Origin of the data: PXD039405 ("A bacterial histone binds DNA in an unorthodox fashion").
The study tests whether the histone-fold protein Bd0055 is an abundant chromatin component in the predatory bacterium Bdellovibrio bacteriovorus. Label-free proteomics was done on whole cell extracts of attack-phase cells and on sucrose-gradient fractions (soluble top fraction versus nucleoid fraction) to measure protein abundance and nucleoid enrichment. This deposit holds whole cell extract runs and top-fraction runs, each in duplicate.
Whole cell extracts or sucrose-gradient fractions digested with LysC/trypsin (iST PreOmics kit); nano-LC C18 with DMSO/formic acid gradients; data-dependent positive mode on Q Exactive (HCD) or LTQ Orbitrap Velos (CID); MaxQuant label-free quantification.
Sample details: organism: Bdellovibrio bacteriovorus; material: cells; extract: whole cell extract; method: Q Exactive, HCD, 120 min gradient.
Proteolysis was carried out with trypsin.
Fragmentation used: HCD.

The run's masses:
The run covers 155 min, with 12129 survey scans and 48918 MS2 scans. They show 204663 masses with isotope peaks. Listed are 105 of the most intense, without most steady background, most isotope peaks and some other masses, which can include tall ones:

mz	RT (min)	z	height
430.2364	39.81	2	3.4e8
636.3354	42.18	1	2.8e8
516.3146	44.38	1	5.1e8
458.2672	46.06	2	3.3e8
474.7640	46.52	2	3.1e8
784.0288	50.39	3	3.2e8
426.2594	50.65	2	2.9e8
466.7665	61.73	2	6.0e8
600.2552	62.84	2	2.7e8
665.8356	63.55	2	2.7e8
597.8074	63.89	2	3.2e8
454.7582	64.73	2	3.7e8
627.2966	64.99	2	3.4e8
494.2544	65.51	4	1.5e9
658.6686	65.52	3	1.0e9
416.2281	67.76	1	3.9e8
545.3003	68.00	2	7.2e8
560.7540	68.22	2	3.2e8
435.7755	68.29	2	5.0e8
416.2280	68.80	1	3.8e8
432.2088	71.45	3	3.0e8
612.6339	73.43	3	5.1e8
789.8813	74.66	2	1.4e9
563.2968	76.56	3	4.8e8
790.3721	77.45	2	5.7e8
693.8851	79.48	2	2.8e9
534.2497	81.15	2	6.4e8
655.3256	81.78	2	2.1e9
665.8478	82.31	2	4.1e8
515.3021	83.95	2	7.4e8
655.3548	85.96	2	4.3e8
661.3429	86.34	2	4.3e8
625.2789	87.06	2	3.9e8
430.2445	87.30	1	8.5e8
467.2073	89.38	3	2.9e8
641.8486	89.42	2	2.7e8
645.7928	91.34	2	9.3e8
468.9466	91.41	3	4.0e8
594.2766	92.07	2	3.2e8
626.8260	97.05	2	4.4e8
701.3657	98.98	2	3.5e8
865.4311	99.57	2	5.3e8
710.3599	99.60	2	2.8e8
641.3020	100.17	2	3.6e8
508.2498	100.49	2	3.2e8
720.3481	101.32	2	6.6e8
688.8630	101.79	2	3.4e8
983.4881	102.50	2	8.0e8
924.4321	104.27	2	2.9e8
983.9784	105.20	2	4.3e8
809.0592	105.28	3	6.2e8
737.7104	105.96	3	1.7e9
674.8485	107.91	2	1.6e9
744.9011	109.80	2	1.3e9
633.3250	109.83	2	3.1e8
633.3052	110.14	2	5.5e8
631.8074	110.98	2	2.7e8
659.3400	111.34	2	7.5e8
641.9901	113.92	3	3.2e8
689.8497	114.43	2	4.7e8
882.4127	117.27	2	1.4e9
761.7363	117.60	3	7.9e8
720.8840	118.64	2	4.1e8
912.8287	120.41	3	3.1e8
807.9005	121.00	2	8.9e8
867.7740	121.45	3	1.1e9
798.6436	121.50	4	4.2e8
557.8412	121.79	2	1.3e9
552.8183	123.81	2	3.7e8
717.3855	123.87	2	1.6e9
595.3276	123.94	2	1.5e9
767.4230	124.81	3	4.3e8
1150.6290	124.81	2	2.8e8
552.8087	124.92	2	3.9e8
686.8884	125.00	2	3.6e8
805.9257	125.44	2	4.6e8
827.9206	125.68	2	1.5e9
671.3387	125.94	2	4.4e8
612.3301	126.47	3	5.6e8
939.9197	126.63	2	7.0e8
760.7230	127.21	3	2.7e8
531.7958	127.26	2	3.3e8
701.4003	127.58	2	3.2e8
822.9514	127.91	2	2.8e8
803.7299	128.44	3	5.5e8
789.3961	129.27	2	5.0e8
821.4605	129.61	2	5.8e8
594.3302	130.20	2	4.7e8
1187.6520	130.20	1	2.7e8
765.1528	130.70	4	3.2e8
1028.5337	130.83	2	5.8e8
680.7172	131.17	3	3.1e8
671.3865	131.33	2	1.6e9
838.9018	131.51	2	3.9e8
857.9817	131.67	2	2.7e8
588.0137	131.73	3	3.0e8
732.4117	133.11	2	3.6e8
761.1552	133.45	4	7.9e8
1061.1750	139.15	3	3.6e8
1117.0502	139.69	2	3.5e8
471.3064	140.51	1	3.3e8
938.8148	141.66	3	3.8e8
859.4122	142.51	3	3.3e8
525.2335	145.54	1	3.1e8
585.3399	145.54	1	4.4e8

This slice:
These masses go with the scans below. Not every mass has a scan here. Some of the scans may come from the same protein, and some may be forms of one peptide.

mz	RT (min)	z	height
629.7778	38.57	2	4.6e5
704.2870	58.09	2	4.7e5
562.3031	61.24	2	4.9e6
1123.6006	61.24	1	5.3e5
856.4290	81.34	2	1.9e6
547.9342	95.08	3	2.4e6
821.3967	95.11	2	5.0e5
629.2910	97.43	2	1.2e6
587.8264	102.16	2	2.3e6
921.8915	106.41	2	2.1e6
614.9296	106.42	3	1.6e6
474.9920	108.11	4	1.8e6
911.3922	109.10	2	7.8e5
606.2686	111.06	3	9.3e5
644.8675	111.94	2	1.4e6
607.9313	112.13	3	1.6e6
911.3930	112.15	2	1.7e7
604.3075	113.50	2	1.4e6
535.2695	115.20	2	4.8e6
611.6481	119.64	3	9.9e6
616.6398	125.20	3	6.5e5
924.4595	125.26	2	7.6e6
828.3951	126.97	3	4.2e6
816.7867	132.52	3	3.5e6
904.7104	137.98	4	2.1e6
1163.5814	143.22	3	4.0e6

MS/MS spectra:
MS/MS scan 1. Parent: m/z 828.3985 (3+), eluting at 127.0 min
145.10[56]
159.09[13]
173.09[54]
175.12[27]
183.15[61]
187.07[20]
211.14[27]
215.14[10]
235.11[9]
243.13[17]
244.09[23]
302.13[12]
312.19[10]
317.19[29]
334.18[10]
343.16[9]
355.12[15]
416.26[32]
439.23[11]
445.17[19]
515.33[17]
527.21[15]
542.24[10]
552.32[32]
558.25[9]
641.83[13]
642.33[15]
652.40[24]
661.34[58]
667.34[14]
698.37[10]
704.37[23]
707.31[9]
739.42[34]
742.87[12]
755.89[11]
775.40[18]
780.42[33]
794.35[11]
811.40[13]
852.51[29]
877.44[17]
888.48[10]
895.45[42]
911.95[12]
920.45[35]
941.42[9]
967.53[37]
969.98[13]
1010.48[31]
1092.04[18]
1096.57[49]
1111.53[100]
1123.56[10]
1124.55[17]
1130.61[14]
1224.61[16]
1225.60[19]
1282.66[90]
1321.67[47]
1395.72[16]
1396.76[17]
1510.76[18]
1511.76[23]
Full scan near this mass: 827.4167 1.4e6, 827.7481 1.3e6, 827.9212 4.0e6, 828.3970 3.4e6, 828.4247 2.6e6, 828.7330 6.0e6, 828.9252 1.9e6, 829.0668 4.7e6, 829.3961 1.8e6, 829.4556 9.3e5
Assigned peaks:
175.12  y1 +R
317.19  y3 +AA
416.26  y4 +V
515.33  y5 +V
739.42  y7 +SH
852.51  y8 +L
967.53  y9 +D
1096.57  y10 +E
1282.66  y11 +W
641.83  y11^2+
1395.72  y12 +I
698.37  y12^2+
1510.76  y13 +D
755.89  y13^2+
920.45  y16^2+ +SNQ
969.98  y17^2+ +V
173.09  b2 +TA
302.13  b3 +E
811.40  y14-NH3^2+
527.21  b6-H2O
145.10  a2
187.07  EG internal
244.09  QD internal
343.16  GGEV internal
445.17  SNQD internal
159.09  imm. W
642.33  y11^2+ M+1
1511.76  y13 M+1
ID: TAEGGEVSNQDIWEDLSHVVAAR
Confidence: confident, 99%
Likely co-fragmented peptide: LGYPITDDLDIYTR [z=2] - b3 334.18, y3 439.23, y4 552.32, y5 667.34, y6 780.42, y7 895.45, y8 1010.48, y9 1111.53, y10 1224.61, y11 1321.67

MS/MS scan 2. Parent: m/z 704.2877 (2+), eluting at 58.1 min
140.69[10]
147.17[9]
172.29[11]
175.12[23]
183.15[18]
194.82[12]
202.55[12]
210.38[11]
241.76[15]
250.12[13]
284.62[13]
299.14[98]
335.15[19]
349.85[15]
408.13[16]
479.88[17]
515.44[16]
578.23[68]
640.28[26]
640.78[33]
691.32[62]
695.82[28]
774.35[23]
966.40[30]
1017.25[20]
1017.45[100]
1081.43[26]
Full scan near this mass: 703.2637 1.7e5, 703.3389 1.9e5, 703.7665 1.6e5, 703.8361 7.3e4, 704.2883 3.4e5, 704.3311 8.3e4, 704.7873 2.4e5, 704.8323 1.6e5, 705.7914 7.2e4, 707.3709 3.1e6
Assigned peaks:
175.12  y1 +R
335.15  y2 +C(+57.02)
578.23  y4 +NE
691.32  y5 +L
966.40  y7 +QM(+15.99)
1081.43  y8 +D
774.35  y6-CH4SO
1017.45  y8-CH4SO
299.14  a2
ID: YYDQM(+15.99)LNEC(+57.02)R
Confidence: confident, 99%

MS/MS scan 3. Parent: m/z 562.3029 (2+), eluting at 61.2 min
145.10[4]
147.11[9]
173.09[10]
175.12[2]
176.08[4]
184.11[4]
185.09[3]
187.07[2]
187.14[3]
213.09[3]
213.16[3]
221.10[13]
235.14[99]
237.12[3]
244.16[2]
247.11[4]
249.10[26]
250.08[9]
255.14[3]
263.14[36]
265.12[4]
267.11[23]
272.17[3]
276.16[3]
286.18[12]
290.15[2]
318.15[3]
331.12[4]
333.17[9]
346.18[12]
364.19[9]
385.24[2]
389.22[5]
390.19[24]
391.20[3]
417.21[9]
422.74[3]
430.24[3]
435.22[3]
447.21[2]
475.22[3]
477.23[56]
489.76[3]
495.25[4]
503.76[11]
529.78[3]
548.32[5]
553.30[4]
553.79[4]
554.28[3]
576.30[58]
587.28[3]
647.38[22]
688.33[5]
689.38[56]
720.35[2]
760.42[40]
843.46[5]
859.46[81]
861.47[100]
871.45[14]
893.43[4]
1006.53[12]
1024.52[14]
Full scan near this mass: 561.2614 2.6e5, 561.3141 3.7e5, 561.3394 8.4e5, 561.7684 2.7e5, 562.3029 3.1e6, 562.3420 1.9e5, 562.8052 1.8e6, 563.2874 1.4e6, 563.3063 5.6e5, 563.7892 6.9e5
Assigned peaks:
147.11  y1 +K
276.16  y2 +E
333.17  y3 +G
390.19  y4 +G
477.23  y5 +S
576.30  y6 +V
689.38  y7 +I
760.42  y8 +A
861.47  y9 +T
1024.52  y10 +Y
263.14  b2 +VY
364.19  b3 +T
435.22  b4 +A
647.38  b6 +IV
843.46  y9-H2O
1006.53  y10-H2O
503.76  y10-H2O^2+
346.18  b3-H2O
417.21  b4-H2O
235.14  a2
553.30  prec-H2O^2+
553.79  prec-NH3^2+
145.10  TA-CO internal
173.09  TA internal
187.07  GE internal
213.16  IV internal
237.12  YT-CO internal
247.11  YT-H2O internal
265.12  YT internal
286.18  TAI internal
331.12  SGGE internal
385.24  TAIV internal
ID: VYTAIVSGGEK
Confidence: confident, 99%

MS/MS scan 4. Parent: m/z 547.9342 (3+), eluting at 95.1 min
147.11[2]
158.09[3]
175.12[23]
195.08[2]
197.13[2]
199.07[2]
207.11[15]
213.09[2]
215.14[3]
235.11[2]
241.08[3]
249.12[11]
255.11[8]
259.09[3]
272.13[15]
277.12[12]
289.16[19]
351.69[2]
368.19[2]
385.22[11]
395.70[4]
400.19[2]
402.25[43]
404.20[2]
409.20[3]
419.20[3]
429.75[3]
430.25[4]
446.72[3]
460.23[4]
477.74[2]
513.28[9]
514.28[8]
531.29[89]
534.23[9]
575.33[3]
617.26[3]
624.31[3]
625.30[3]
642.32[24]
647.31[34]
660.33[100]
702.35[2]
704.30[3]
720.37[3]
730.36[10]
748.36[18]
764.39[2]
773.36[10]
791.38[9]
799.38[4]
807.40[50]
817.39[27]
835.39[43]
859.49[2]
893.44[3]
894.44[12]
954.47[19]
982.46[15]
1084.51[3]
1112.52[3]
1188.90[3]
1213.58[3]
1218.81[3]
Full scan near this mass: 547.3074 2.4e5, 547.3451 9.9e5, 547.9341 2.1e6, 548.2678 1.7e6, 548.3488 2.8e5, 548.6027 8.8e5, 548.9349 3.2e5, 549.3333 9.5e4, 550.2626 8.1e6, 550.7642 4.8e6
Assigned peaks:
175.12  y1 +R
289.16  y2 +N
402.25  y3 +L
531.29  y4 +E
660.33  y5 +E
807.40  y6 +F
404.20  y6^2+
894.44  y7 +S
385.22  b3 +LDR
647.31  b5 +FD
748.36  b6 +T
835.39  b7 +S
982.46  b8 +F
158.09  y1-NH3
272.13  y2-NH3
513.28  y4-H2O
642.32  y5-H2O
368.19  b3-NH3
514.28  b4-H2O
817.39  b7-H2O
409.20  b7-H2O^2+
720.37  a6
954.47  a8
207.11  SF-CO internal
235.11  SF internal
241.08  EE-H2O internal
249.12  FE-CO internal
259.09  EE internal
277.12  FE internal
419.20  DRF internal
534.23  DRFD internal
ID: LDRFDTSFEELNR
Confidence: confident, 99%

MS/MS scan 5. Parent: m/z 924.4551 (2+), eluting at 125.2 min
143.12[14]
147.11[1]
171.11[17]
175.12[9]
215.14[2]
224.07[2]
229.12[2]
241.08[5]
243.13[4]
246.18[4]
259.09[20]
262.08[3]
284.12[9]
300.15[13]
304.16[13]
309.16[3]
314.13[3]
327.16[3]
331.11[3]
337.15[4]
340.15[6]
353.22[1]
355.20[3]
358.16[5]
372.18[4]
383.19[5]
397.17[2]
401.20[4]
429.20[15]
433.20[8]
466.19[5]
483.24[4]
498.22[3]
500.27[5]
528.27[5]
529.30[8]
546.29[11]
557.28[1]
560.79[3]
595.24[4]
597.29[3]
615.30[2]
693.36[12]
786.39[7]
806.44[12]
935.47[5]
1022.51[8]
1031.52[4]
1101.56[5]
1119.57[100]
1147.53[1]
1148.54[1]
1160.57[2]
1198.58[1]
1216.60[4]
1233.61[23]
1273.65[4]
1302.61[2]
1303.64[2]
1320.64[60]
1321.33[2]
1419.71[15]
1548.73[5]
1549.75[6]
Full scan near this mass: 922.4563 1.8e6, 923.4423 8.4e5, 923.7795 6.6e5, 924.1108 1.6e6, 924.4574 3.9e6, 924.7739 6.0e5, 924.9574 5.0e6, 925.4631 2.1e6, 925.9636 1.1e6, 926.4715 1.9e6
Assigned peaks:
175.12  y1 +R
304.16  y2 +E
433.20  y3 +E
546.29  y4 +L
693.36  y5 +F
806.44  y6 +L
1022.51  y8 +SE
1119.57  y9 +P
1233.61  y10 +N
1320.64  y11 +S
1419.71  y12 +V
171.11  b2 +GL
300.15  b3 +E
429.20  b4 +E
528.27  b5 +V
615.30  b6 +S
1302.61  b12
1101.56  y9-H2O
1216.60  y10-NH3
597.29  b6-H2O
143.12  a2
401.20  a4
500.27  a5
215.14  LE-CO internal
229.12  EV internal
241.08  EE-H2O internal
243.13  LE internal
259.09  EE internal
314.13  PSE internal
340.15  EEV-H2O internal
358.16  EEV internal
372.18  LEE internal
ID: GLEEVSNPSELFLEER
Confidence: confident, 99%

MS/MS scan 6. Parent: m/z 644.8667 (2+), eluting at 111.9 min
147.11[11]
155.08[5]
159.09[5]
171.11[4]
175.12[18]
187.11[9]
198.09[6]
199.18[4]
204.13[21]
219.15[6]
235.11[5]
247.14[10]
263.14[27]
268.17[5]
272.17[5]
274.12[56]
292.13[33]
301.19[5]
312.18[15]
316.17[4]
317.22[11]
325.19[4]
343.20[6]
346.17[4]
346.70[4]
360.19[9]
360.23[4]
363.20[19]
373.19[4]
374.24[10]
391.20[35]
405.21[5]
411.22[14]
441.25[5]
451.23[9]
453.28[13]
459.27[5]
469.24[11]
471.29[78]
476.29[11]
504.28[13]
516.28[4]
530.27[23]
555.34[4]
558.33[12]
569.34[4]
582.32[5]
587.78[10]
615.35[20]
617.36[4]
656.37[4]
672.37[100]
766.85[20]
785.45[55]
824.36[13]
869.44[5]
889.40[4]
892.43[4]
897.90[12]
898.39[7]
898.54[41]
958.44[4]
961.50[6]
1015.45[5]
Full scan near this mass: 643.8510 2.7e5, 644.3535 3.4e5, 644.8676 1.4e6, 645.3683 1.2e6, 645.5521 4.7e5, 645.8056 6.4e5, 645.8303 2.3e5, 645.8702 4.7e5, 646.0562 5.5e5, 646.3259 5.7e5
Assigned peaks:
147.11  y1 +K
204.13  y2 +G
317.22  y3 +I
374.24  y4 +G
471.29  y5 +P
558.33  y6 +S
615.35  y7 +G
672.37  y8 +G
785.45  y9 +L
898.54  y10 +L
292.13  b3 +GSF
391.20  b4 +V
504.28  b5 +L
617.36  b6 +L
187.11  y2-NH3
274.12  b3-H2O
373.19  b4-H2O
363.20  a4
476.29  a5
155.08  PG internal
171.11  LG internal
219.15  FV-CO internal
235.11  SF internal
247.14  FV internal
268.17  PGI internal
325.19  PGIG internal
360.23  FVL internal
ID: GSFVLLGGSPGIGK
Confidence: confident, 99%

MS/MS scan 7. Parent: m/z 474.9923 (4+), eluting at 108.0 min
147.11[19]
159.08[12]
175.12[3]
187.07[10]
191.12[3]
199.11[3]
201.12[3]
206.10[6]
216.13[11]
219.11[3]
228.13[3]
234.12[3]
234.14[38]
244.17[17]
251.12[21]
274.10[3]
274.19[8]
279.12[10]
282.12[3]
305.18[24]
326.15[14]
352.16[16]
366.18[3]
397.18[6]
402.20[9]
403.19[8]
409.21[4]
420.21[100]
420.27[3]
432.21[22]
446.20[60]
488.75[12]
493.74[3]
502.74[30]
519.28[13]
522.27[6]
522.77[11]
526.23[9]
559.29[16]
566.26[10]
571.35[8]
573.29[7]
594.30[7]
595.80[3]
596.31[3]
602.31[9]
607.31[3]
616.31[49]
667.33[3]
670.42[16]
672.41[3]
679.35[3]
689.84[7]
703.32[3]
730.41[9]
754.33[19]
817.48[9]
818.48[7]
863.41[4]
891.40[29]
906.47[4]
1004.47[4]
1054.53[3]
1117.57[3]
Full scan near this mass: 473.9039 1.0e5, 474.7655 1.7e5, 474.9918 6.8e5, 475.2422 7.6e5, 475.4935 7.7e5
Assigned peaks:
147.11  y1 +K
234.14  y2 +S
305.18  y3 +A
420.21  y4 +D
519.28  y5 +V
326.15  b3 +STH
397.18  b4 +A
526.23  b5 +E
754.33  b7 +LD
891.40  b8 +H
446.20  b8^2+
1004.47  b9 +I
502.74  b9^2+
1117.57  b10 +L
559.29  b10^2+
616.31  b11^2+ +N
689.84  b12^2+ +F
216.13  y2-H2O
402.20  y4-H2O
403.19  y4-NH3
493.74  b9-H2O^2+
863.41  a8
159.08  AS internal
187.07  DA internal
228.13  LN internal
274.10  DAS internal
366.18  LDH internal
ID: STHAELDHILNFVDASK
Confidence: confident, 99%

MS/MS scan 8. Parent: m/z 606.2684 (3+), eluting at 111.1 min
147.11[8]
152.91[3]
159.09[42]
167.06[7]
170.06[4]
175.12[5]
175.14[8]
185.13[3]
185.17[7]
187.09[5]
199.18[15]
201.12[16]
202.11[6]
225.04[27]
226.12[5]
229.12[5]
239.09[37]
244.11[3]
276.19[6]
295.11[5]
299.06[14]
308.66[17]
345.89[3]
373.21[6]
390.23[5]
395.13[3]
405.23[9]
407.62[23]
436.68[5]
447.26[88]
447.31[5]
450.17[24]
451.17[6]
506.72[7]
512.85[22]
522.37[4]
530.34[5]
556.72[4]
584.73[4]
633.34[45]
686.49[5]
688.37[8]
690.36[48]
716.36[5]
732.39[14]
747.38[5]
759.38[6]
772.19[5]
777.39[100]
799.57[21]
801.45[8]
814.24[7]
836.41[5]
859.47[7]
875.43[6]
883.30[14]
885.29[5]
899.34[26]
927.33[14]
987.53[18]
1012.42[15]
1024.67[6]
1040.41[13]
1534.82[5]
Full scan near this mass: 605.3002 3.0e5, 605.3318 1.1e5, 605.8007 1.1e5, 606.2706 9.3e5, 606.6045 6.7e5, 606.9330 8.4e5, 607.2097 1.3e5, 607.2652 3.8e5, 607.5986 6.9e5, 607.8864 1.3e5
Assigned peaks: none
ID: no confident match

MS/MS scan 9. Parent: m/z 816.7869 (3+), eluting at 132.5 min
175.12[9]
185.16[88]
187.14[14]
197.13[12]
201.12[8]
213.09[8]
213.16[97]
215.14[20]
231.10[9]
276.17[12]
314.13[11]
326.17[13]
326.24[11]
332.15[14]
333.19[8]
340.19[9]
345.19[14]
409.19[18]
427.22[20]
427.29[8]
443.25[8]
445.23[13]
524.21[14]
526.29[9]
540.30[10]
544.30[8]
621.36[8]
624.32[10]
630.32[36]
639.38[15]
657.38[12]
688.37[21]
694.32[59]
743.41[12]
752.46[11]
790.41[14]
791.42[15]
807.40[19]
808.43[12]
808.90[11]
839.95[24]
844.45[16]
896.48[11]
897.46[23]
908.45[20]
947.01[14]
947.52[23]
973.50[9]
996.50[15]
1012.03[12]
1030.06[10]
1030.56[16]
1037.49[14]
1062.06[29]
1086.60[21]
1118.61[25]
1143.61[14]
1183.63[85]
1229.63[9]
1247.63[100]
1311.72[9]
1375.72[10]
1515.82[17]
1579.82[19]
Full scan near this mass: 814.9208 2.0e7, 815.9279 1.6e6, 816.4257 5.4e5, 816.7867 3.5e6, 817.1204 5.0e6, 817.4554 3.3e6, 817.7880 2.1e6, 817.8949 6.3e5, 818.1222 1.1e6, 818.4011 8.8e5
Assigned peaks:
175.12  y1 +R
409.19  y3 +M(+15.99)S
524.21  y4 +D
694.32  y6 +GL
807.40  y7 +L
908.45  y8 +T
1037.49  y9 +E
1247.63  y11 +PL
624.32  y11^2+
1375.72  y12 +K
688.37  y12^2+
1579.82  y14 +GF
790.41  y14^2+
839.95  y15^2+ +V
896.48  y16^2+ +L
947.01  y17^2+ +T
1062.06  y19^2+ +TE
1118.61  y20^2+ +L
213.16  b2 +VL
326.24  b3 +L
427.29  b4 +T
657.38  b6 +ET
345.19  y3-CH4SO
630.32  y6-CH4SO
743.41  y7-CH4SO
844.45  y8-CH4SO
973.50  y9-CH4SO
1183.63  y11-CH4SO
1229.63  y11-H2O
1311.72  y12-CH4SO
1515.82  y14-CH4SO
1030.06  y19-CH4SO^2+
1086.60  y20-CH4SO^2+
639.38  b6-H2O
752.46  b7-H2O
185.16  a2
187.14  LT-CO internal
197.13  LT-H2O internal
213.09  TE-H2O internal
215.14  LT internal
231.10  TE internal
276.17  FK internal
314.13  TET-H2O internal
332.15  TET internal
333.19  GFK internal
340.19  PLE internal
443.25  ETLV internal
445.23  LTET internal
947.52  y17^2+ M+1
1030.56  y19-CH4SO^2+ M+1
ID: VLLTETLVGFKPLETLGLDM(+15.99)SR
Confidence: confident, 99%

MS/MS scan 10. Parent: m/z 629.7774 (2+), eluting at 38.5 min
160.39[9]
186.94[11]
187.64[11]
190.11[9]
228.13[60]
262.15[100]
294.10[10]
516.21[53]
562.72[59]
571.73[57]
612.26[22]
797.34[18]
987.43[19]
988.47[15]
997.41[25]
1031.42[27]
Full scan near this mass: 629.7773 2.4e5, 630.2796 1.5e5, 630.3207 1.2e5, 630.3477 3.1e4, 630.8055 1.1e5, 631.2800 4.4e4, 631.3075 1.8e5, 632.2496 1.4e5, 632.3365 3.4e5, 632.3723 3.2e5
Assigned peaks: none
ID: no reliable match

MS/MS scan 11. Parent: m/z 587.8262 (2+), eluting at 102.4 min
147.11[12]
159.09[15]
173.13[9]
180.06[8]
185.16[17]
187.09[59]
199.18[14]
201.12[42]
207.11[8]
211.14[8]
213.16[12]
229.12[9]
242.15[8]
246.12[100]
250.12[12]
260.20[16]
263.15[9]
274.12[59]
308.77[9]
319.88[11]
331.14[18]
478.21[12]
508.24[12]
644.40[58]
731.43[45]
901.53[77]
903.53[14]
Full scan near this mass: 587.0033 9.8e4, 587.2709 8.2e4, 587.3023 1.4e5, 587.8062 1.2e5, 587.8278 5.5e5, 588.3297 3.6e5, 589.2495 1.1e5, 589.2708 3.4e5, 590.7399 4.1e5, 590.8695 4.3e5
Assigned peaks:
147.11  y1 +K
260.20  y2 +I
644.40  y6
731.43  y7 +S
901.53  y9 +GL
274.12  b2 +SW
331.14  b3 +G
246.12  a2
173.13  LS-CO internal
185.16  VI-CO internal
201.12  LS internal
213.16  VI internal
159.09  imm. W
ID: SWGLSPSTVIK
Confidence: confident, 99%

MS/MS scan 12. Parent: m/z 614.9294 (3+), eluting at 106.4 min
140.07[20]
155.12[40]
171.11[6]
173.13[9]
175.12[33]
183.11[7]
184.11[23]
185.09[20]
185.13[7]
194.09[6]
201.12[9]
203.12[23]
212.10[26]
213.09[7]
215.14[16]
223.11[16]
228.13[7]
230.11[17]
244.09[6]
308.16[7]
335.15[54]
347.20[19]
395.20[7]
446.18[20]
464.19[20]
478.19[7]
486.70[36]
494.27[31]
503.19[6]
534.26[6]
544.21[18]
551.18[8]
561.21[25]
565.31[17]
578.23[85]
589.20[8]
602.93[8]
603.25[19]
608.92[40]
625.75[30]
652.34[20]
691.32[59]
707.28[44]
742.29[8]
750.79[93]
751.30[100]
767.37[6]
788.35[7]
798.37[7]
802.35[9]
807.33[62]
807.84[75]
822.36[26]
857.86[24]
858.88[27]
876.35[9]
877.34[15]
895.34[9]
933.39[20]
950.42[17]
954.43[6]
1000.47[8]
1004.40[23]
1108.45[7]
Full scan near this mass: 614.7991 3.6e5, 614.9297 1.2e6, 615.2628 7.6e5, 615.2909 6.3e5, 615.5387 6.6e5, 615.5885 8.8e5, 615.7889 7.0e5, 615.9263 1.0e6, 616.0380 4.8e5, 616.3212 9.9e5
Relative to scan 2, the neutral mass is about 435.21 Da heavier. The peaks in common include scan 2's y1, y2, y4 and y5.
Assigned peaks:
175.12  y1 +R
335.15  y2 +C(+57.02)
464.19  y3 +E
578.23  y4 +N
691.32  y5 +L
822.36  y6 +M
950.42  y7 +Q
544.21  y8^2+ +D(+21.98)
625.75  y9^2+ +Y
707.28  y10^2+ +Y
750.79  y11^2+ +S
807.33  y12^2+ +L
857.86  y13^2+ +T
230.11  b2 +QT
446.18  y3-H2O
561.21  y4-NH3
933.39  y7-NH3
742.29  y11-NH3^2+
212.10  b2-H2O
213.09  b2-NH3
876.35  b7-NH3
1004.40  b8-NH3
608.92  prec-H2O^3+
173.13  LS-CO internal
183.11  LS-H2O internal
201.12  LS internal
215.14  TL internal
228.13  LN internal
244.09  NE internal
751.30  y11^2+ M+1
807.84  y12^2+ M+1
ID: QTLSYYDQMLNEC(+57.02)R and a sodium ion in place of a proton (+21.982 Da), position not fixed by the fragments
Confidence: fairly confident, 90%

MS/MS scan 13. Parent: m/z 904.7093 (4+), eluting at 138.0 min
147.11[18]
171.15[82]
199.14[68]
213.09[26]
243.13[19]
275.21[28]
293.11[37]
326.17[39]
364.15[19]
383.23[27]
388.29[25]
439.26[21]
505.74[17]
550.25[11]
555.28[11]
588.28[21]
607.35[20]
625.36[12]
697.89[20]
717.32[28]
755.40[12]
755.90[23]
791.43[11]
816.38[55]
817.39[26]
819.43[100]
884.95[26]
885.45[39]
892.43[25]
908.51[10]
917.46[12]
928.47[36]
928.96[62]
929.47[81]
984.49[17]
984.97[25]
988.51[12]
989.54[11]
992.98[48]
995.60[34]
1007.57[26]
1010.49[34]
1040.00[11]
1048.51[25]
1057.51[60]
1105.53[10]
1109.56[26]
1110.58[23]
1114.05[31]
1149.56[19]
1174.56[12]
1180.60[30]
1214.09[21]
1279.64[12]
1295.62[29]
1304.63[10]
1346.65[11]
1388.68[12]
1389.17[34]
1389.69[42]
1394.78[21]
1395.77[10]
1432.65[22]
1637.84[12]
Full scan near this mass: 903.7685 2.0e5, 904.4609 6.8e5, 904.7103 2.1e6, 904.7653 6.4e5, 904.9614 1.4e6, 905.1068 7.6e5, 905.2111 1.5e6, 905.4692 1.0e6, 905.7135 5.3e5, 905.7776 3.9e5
Assigned peaks:
147.11  y1 +K
275.21  y2 +K
388.29  y3 +L
995.60  y8
1394.78  y12
697.89  y12^2+
755.40  y13^2+ +D
1637.84  y15 +GA
819.43  y15^2+
884.95  y16^2+ +M
928.47  y17^2+ +S
992.98  y18^2+ +E
1057.51  y19^2+ +E
1114.05  y20^2+ +I
1149.56  y21^2+ +A
1214.09  y22^2+ +E
1295.62  y23^2+ +Y
1388.68  y25^2+ +SV
199.14  b2 +VV
1048.51  y19-H2O^2+
1105.53  y20-NH3^2+
383.23  b4-H2O
908.51  b9-H2O
1007.57  b10-H2O
171.15  a2
213.09  PD internal
243.13  IE internal
293.11  YE internal
326.17  PDL internal
364.15  YEA internal
439.26  PDLL internal
625.36  PDLLSV internal
755.90  y13^2+ M+1
885.45  y16^2+ M+1
928.96  y17^2+ M+1
929.47  y17^2+ M+2
ID: VVTTPDLLSVYEAIEESMGADNGLDHEVEILKK as its M+1 isotope
Confidence: confident, 99%

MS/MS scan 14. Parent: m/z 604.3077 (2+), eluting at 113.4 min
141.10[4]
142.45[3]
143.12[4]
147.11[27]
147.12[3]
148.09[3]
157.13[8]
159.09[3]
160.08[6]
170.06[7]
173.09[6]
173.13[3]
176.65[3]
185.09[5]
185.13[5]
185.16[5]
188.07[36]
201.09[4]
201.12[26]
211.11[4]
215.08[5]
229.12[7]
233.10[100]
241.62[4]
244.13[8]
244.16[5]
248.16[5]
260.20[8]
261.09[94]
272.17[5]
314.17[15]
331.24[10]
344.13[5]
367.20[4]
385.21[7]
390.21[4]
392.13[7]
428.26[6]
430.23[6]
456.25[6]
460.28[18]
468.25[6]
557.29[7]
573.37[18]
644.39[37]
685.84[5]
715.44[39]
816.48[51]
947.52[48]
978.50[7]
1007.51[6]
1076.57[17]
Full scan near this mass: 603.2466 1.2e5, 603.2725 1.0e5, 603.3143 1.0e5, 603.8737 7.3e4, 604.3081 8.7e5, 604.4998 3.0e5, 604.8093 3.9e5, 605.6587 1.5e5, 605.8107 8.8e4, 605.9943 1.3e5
Assigned peaks:
147.11  y1 +K
260.20  y2 +L
331.24  y3 +A
460.28  y4 +E
573.37  y5 +L
644.39  y6 +A
715.44  y7 +A
816.48  y8 +T
947.52  y9 +M
1076.57  y10 +E
261.09  b2 +ME
392.13  b3 +M
233.10  a2
157.13  AL-CO internal
173.09  TA internal
185.13  AL internal
201.09  EA internal
244.13  TAA internal
314.17  ALE internal
385.21  AALE internal
ID: MEMTAALEALK
Confidence: confident, 99%

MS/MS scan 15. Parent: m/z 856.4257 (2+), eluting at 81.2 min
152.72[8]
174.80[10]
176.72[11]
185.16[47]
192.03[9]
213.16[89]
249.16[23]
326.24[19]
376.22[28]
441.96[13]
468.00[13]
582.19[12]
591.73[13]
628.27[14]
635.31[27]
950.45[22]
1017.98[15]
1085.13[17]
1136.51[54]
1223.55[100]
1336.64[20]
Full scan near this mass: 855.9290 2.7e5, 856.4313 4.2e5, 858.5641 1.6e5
Assigned peaks:
635.31  y6
950.45  y9 +ESV
1136.51  y11 +GE
1223.55  y12 +S
1336.64  y13 +I
213.16  b2 +VL
376.22  b3 +Y
185.16  a2
ID: VLYISGEESVSQTGSR
Confidence: fairly confident, 90%

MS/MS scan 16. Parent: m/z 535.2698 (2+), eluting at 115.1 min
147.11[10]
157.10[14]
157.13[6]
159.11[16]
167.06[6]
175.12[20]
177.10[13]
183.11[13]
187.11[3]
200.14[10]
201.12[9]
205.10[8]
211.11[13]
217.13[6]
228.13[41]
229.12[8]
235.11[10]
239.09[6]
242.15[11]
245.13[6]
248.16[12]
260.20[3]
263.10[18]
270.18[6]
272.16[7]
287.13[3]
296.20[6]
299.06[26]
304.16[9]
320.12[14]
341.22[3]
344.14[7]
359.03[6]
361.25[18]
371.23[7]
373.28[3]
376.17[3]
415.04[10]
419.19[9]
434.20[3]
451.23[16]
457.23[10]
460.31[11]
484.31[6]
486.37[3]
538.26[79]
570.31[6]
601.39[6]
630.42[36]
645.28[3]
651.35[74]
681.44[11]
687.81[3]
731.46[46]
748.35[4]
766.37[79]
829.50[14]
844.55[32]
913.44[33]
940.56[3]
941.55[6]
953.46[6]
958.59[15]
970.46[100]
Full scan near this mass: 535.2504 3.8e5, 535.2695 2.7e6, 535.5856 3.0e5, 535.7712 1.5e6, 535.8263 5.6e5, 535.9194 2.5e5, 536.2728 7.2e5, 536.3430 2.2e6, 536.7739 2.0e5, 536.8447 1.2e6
Assigned peaks:
175.12  y1 +R
451.23  y3 +FE
538.26  y4 +S
651.35  y5 +L
913.44  y7 +FD
457.23  y7^2+
970.46  y8 +G
157.10  b2 +VG
304.16  b3 +F
419.19  b4 +D
766.37  b7 +LSF
287.13  y2-NH3
434.20  y3-NH3
177.10  GF-CO internal
183.11  LS-H2O internal
201.12  LS internal
205.10  GF internal
229.12  DL internal
235.11  SF internal
263.10  FD internal
320.12  GFD internal
ID: VGFDLSFER
Confidence: confident, 99%

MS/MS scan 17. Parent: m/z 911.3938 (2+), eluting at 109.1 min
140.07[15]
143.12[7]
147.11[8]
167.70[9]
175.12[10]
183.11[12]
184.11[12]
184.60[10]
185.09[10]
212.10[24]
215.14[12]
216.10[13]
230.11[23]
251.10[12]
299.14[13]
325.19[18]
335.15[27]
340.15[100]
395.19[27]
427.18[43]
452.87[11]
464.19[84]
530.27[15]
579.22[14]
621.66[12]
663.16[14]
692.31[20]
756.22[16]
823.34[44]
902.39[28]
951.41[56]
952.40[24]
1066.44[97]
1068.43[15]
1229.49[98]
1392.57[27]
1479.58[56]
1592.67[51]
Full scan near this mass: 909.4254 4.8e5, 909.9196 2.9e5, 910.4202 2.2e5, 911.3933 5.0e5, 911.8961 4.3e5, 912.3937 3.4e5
Compared with scan 12, this peptide measures about 20.99 Da lighter. Recurring here: scan 12's b2, y1, y2 and y3.
Assigned peaks:
175.12  y1 +R
335.15  y2 +C(+57.02)
464.19  y3 +E
579.22  y4 +N(+0.98)
692.31  y5 +L
823.34  y6 +M
951.41  y7 +Q
1066.44  y8 +D
1229.49  y9 +Y
1392.57  y10 +Y
1479.58  y11 +S
1592.67  y12 +L
230.11  b2 +QT
212.10  b2-H2O
325.19  b3-H2O
902.39  prec-H2O^2+
215.14  TL internal
251.10  SY internal
ID: QTLSYYDQMLN(+0.98)EC(+57.02)R
Confidence: confident, 99%

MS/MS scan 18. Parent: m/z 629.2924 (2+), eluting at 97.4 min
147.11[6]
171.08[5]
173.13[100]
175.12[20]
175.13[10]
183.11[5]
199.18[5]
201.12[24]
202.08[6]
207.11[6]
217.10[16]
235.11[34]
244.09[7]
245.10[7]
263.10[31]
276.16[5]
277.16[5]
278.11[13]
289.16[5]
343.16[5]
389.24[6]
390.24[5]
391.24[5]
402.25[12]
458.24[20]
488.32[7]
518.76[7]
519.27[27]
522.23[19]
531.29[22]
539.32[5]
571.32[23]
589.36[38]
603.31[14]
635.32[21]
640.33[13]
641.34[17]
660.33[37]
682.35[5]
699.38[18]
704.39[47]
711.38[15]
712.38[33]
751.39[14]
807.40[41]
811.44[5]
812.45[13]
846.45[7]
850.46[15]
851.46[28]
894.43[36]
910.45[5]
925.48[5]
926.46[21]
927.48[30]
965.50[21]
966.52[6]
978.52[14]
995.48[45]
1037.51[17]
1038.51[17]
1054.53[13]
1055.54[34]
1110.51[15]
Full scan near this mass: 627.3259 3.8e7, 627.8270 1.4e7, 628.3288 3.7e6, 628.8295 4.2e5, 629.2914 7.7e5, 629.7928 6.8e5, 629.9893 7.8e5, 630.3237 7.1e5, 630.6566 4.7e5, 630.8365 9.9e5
Compared with scan 4, the neutral mass is about 384.21 Da lighter. Recurring here: scan 4's y1, y2, y3, y4, y5, y6 and y7. Moved by the same mass: that scan's b5 to 263.10 (b2 here).
Assigned peaks:
175.12  y1 +R
289.16  y2 +N
402.25  y3 +L
531.29  y4 +E
660.33  y5 +E
807.40  y6 +F
894.43  y7 +S
995.48  y8 +T
1110.51  y9 +D
263.10  b2 +FD
235.11  a2
ID: FDTSFEELNR
Confidence: confident, 99%

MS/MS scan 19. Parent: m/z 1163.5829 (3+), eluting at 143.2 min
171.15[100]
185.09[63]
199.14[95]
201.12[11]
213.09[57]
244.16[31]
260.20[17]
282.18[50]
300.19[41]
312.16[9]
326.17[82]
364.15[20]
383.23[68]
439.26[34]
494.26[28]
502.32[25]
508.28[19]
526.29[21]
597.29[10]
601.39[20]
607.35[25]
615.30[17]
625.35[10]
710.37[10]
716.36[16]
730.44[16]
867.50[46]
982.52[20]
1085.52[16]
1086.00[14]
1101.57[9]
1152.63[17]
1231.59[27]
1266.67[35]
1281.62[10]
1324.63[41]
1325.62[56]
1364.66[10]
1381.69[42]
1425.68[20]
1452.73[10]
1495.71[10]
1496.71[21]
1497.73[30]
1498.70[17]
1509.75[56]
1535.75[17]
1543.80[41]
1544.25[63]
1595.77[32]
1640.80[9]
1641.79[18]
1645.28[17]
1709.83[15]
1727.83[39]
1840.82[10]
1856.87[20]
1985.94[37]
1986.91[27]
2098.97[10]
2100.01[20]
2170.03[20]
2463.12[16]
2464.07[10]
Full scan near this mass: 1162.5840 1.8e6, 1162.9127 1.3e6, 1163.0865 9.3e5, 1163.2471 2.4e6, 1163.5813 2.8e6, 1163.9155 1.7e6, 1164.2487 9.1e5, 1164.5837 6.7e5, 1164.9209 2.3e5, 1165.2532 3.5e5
Assigned peaks:
260.20  y2 +LK
502.32  y4 +EI
601.39  y5 +V
730.44  y6 +E
867.50  y7 +H
982.52  y8 +D
1152.63  y10 +GL
1266.67  y11 +N
1381.69  y12 +D
1452.73  y13 +A
1509.75  y14 +G
1640.80  y15 +M
1727.83  y16 +S
1856.87  y17 +E
1985.94  y18 +E
2098.97  y19 +I
2170.03  y20 +A
1085.52  y20^2+
1231.59  y22^2+ +YE
1324.63  y24^2+ +SV
199.14  b2 +VV
300.19  b3 +T
1364.66  y12-NH3
1709.83  y16-H2O
282.18  b3-H2O
383.23  b4-H2O
171.15  a2
185.09  PD-CO internal
201.12  VT internal
213.09  PD internal
326.17  PDL internal
364.15  YEA internal
439.26  PDLL internal
526.29  PDLLS internal
ID: VVTTPDLLSVYEAIEESMGADNGLDHEVEILK as its M+2 isotope
Confidence: confident, 99%

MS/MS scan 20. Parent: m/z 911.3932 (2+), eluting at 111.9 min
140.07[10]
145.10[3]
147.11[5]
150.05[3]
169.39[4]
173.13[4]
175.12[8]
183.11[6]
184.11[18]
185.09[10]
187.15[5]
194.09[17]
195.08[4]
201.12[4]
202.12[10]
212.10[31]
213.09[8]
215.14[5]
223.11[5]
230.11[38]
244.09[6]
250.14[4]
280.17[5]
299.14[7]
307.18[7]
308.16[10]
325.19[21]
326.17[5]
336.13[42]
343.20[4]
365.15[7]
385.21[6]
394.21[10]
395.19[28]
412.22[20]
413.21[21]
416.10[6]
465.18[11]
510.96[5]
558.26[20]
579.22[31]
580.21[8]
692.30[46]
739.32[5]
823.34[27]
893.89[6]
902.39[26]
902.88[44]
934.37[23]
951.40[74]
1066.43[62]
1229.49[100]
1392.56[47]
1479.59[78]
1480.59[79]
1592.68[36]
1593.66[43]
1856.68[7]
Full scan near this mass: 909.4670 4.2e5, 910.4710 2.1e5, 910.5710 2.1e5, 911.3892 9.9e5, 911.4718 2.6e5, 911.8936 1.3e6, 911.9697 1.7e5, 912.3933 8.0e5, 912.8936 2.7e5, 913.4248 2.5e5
The same precursor as scan 17, but 3 min later. Shared peaks include that scan's y5, y6, y7, y8, y9, y10, y11 and y12.
Assigned peaks:
175.12  y1 +R
579.22  y4 +N(+0.98)EC(+57.02)
692.30  y5 +L
823.34  y6 +M
951.40  y7 +Q
1066.43  y8 +D
1229.49  y9 +Y
1392.56  y10 +Y
1479.59  y11 +S
1592.68  y12 +L
230.11  b2 +QT
343.20  b3 +L
934.37  y7-NH3
212.10  b2-H2O
213.09  b2-NH3
325.19  b3-H2O
326.17  b3-NH3
412.22  b4-H2O
413.21  b4-NH3
202.12  a2
902.39  prec-H2O^2+
902.88  prec-NH3^2+
173.13  LS-CO internal
183.11  LS-H2O internal
187.15  TL-CO internal
201.12  LS internal
215.14  TL internal
244.09  DQ internal
1480.59  y11 M+1
ID: QTLSYYDQMLN(+0.98)EC(+57.02)R
Confidence: fairly confident, 90%

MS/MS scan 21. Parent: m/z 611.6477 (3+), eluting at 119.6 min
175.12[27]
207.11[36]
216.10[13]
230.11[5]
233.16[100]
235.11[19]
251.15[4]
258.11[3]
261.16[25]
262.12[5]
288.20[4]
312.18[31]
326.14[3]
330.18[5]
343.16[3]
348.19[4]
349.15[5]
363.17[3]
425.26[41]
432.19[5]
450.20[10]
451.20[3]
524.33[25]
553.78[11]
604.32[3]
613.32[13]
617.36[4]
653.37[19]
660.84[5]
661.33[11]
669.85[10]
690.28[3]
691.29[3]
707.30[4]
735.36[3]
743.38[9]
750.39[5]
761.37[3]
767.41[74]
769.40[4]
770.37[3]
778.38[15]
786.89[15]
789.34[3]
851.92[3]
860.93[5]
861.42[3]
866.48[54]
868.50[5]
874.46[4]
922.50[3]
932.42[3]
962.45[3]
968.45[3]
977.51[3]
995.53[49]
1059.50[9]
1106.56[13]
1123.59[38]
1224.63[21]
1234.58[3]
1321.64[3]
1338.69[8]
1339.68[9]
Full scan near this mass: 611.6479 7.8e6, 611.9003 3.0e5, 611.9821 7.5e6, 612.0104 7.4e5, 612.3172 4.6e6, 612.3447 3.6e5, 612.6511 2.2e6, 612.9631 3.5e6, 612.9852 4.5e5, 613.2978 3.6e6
Assigned peaks:
175.12  y1 +R
312.18  y2 +H
425.26  y3 +L
524.33  y4 +V
653.37  y5 +E
767.41  y6 +N
866.48  y7 +V
995.53  y8 +E
1123.59  y9 +Q
1224.63  y10 +T
1338.69  y11 +N
669.85  y11^2+
743.38  y12^2+ +F
786.89  y13^2+ +S
261.16  b2 +LF
348.19  b3 +S
750.39  y6-NH3
977.51  y8-H2O
1106.56  y9-NH3
553.78  y9-NH3^2+
1321.64  y11-NH3
660.84  y11-H2O^2+
661.33  y11-NH3^2+
778.38  y13-NH3^2+
851.92  y14-NH3^2+
330.18  b3-H2O
233.16  a2
207.11  FS-CO internal
216.10  NT internal
230.11  TQ internal
235.11  FS internal
251.15  LH internal
258.11  QE internal
262.12  FN internal
343.16  EVN internal
349.15  SFN internal
363.17  FNT internal
450.20  SFNT internal
1339.68  y11 M+1
ID: LFSFNTQEVNEVLHR
Confidence: confident, 99%

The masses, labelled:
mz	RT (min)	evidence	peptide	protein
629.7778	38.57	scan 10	unknown	-
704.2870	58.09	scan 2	YYDQM(+15.99)LNEC(+57.02)R	Iron-containing redox enzyme family protein (Q6MKD5)
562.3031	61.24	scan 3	VYTAIVSGGEK	Uncharacterized protein (Q6MPI2)
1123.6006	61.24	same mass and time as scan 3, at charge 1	VYTAIVSGGEK	Uncharacterized protein (Q6MPI2)
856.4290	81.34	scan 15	VLYISGEESVSQTGSR	radA
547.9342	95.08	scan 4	LDRFDTSFEELNR	radA
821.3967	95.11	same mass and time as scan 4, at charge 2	LDRFDTSFEELNR	radA
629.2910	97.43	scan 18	FDTSFEELNR	radA
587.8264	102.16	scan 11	SWGLSPSTVIK	rnhA
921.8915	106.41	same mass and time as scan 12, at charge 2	QTLSYYDQMLNEC(+57.02)R with a sodium ion in place of a proton (+21.982 Da) (unlocalised)	Iron-containing redox enzyme family protein (Q6MKD5)
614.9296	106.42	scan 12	QTLSYYDQMLNEC(+57.02)R with a sodium ion in place of a proton (+21.982 Da) (unlocalised)	Iron-containing redox enzyme family protein (Q6MKD5)
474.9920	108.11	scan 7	STHAELDHILNFVDASK	Uncharacterized protein (Q6MPI2)
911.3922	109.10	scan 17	QTLSYYDQMLN(+0.98)EC(+57.02)R	Iron-containing redox enzyme family protein (Q6MKD5)
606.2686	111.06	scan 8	unknown	-
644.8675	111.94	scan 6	GSFVLLGGSPGIGK	radA
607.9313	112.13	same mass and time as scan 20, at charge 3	QTLSYYDQMLN(+0.98)EC(+57.02)R	Iron-containing redox enzyme family protein (Q6MKD5)
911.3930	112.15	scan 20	QTLSYYDQMLN(+0.98)EC(+57.02)R	Iron-containing redox enzyme family protein (Q6MKD5)
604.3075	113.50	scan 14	MEMTAALEALK	rnhA
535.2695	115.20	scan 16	VGFDLSFER	Uncharacterized protein (Q6MPI2)
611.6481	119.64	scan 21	LFSFNTQEVNEVLHR	Uncharacterized protein (Q6MPI2)
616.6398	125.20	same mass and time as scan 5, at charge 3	GLEEVSNPSELFLEER	radA
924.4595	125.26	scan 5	GLEEVSNPSELFLEER	radA
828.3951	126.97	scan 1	TAEGGEVSNQDIWEDLSHVVAAR	rnhA
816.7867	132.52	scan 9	VLLTETLVGFKPLETLGLDM(+15.99)SR	Uncharacterized protein (Q6MPI2)
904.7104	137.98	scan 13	VVTTPDLLSVYEAIEESMGADNGLDHEVEILKK as its M+1 isotope	Uncharacterized protein (Q6MPI2)
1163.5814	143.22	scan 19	VVTTPDLLSVYEAIEESMGADNGLDHEVEILK as its M+2 isotope	Uncharacterized protein (Q6MPI2)

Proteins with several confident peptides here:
- Scans 1, 11 and 14: 3 peptides of Ribonuclease H (rnhA, Q6MIM3). These scans cover residues 64-74, 110-132 and 251-261 of its 263 residues.
- Scans 2, 12, 17 and 20: 2 peptides of Iron-containing redox enzyme family protein (Bd2464, Q6MKD5). These scans cover residues 191-204 of its 215 residues.
- Scans 3, 7, 9, 13, 16, 19 and 21: 7 peptides of Uncharacterized protein (Bd0871, Q6MPI2). These scans cover residues 8-24, 46-60, 79-100 and 104-156 of its 171 residues.
- Scans 4, 5, 6, 15 and 18: 5 peptides of DNA repair protein RadA (radA, Q6MJQ7). These scans cover residues 75-87, 96-109, 127-142 and 278-293 of its 463 residues.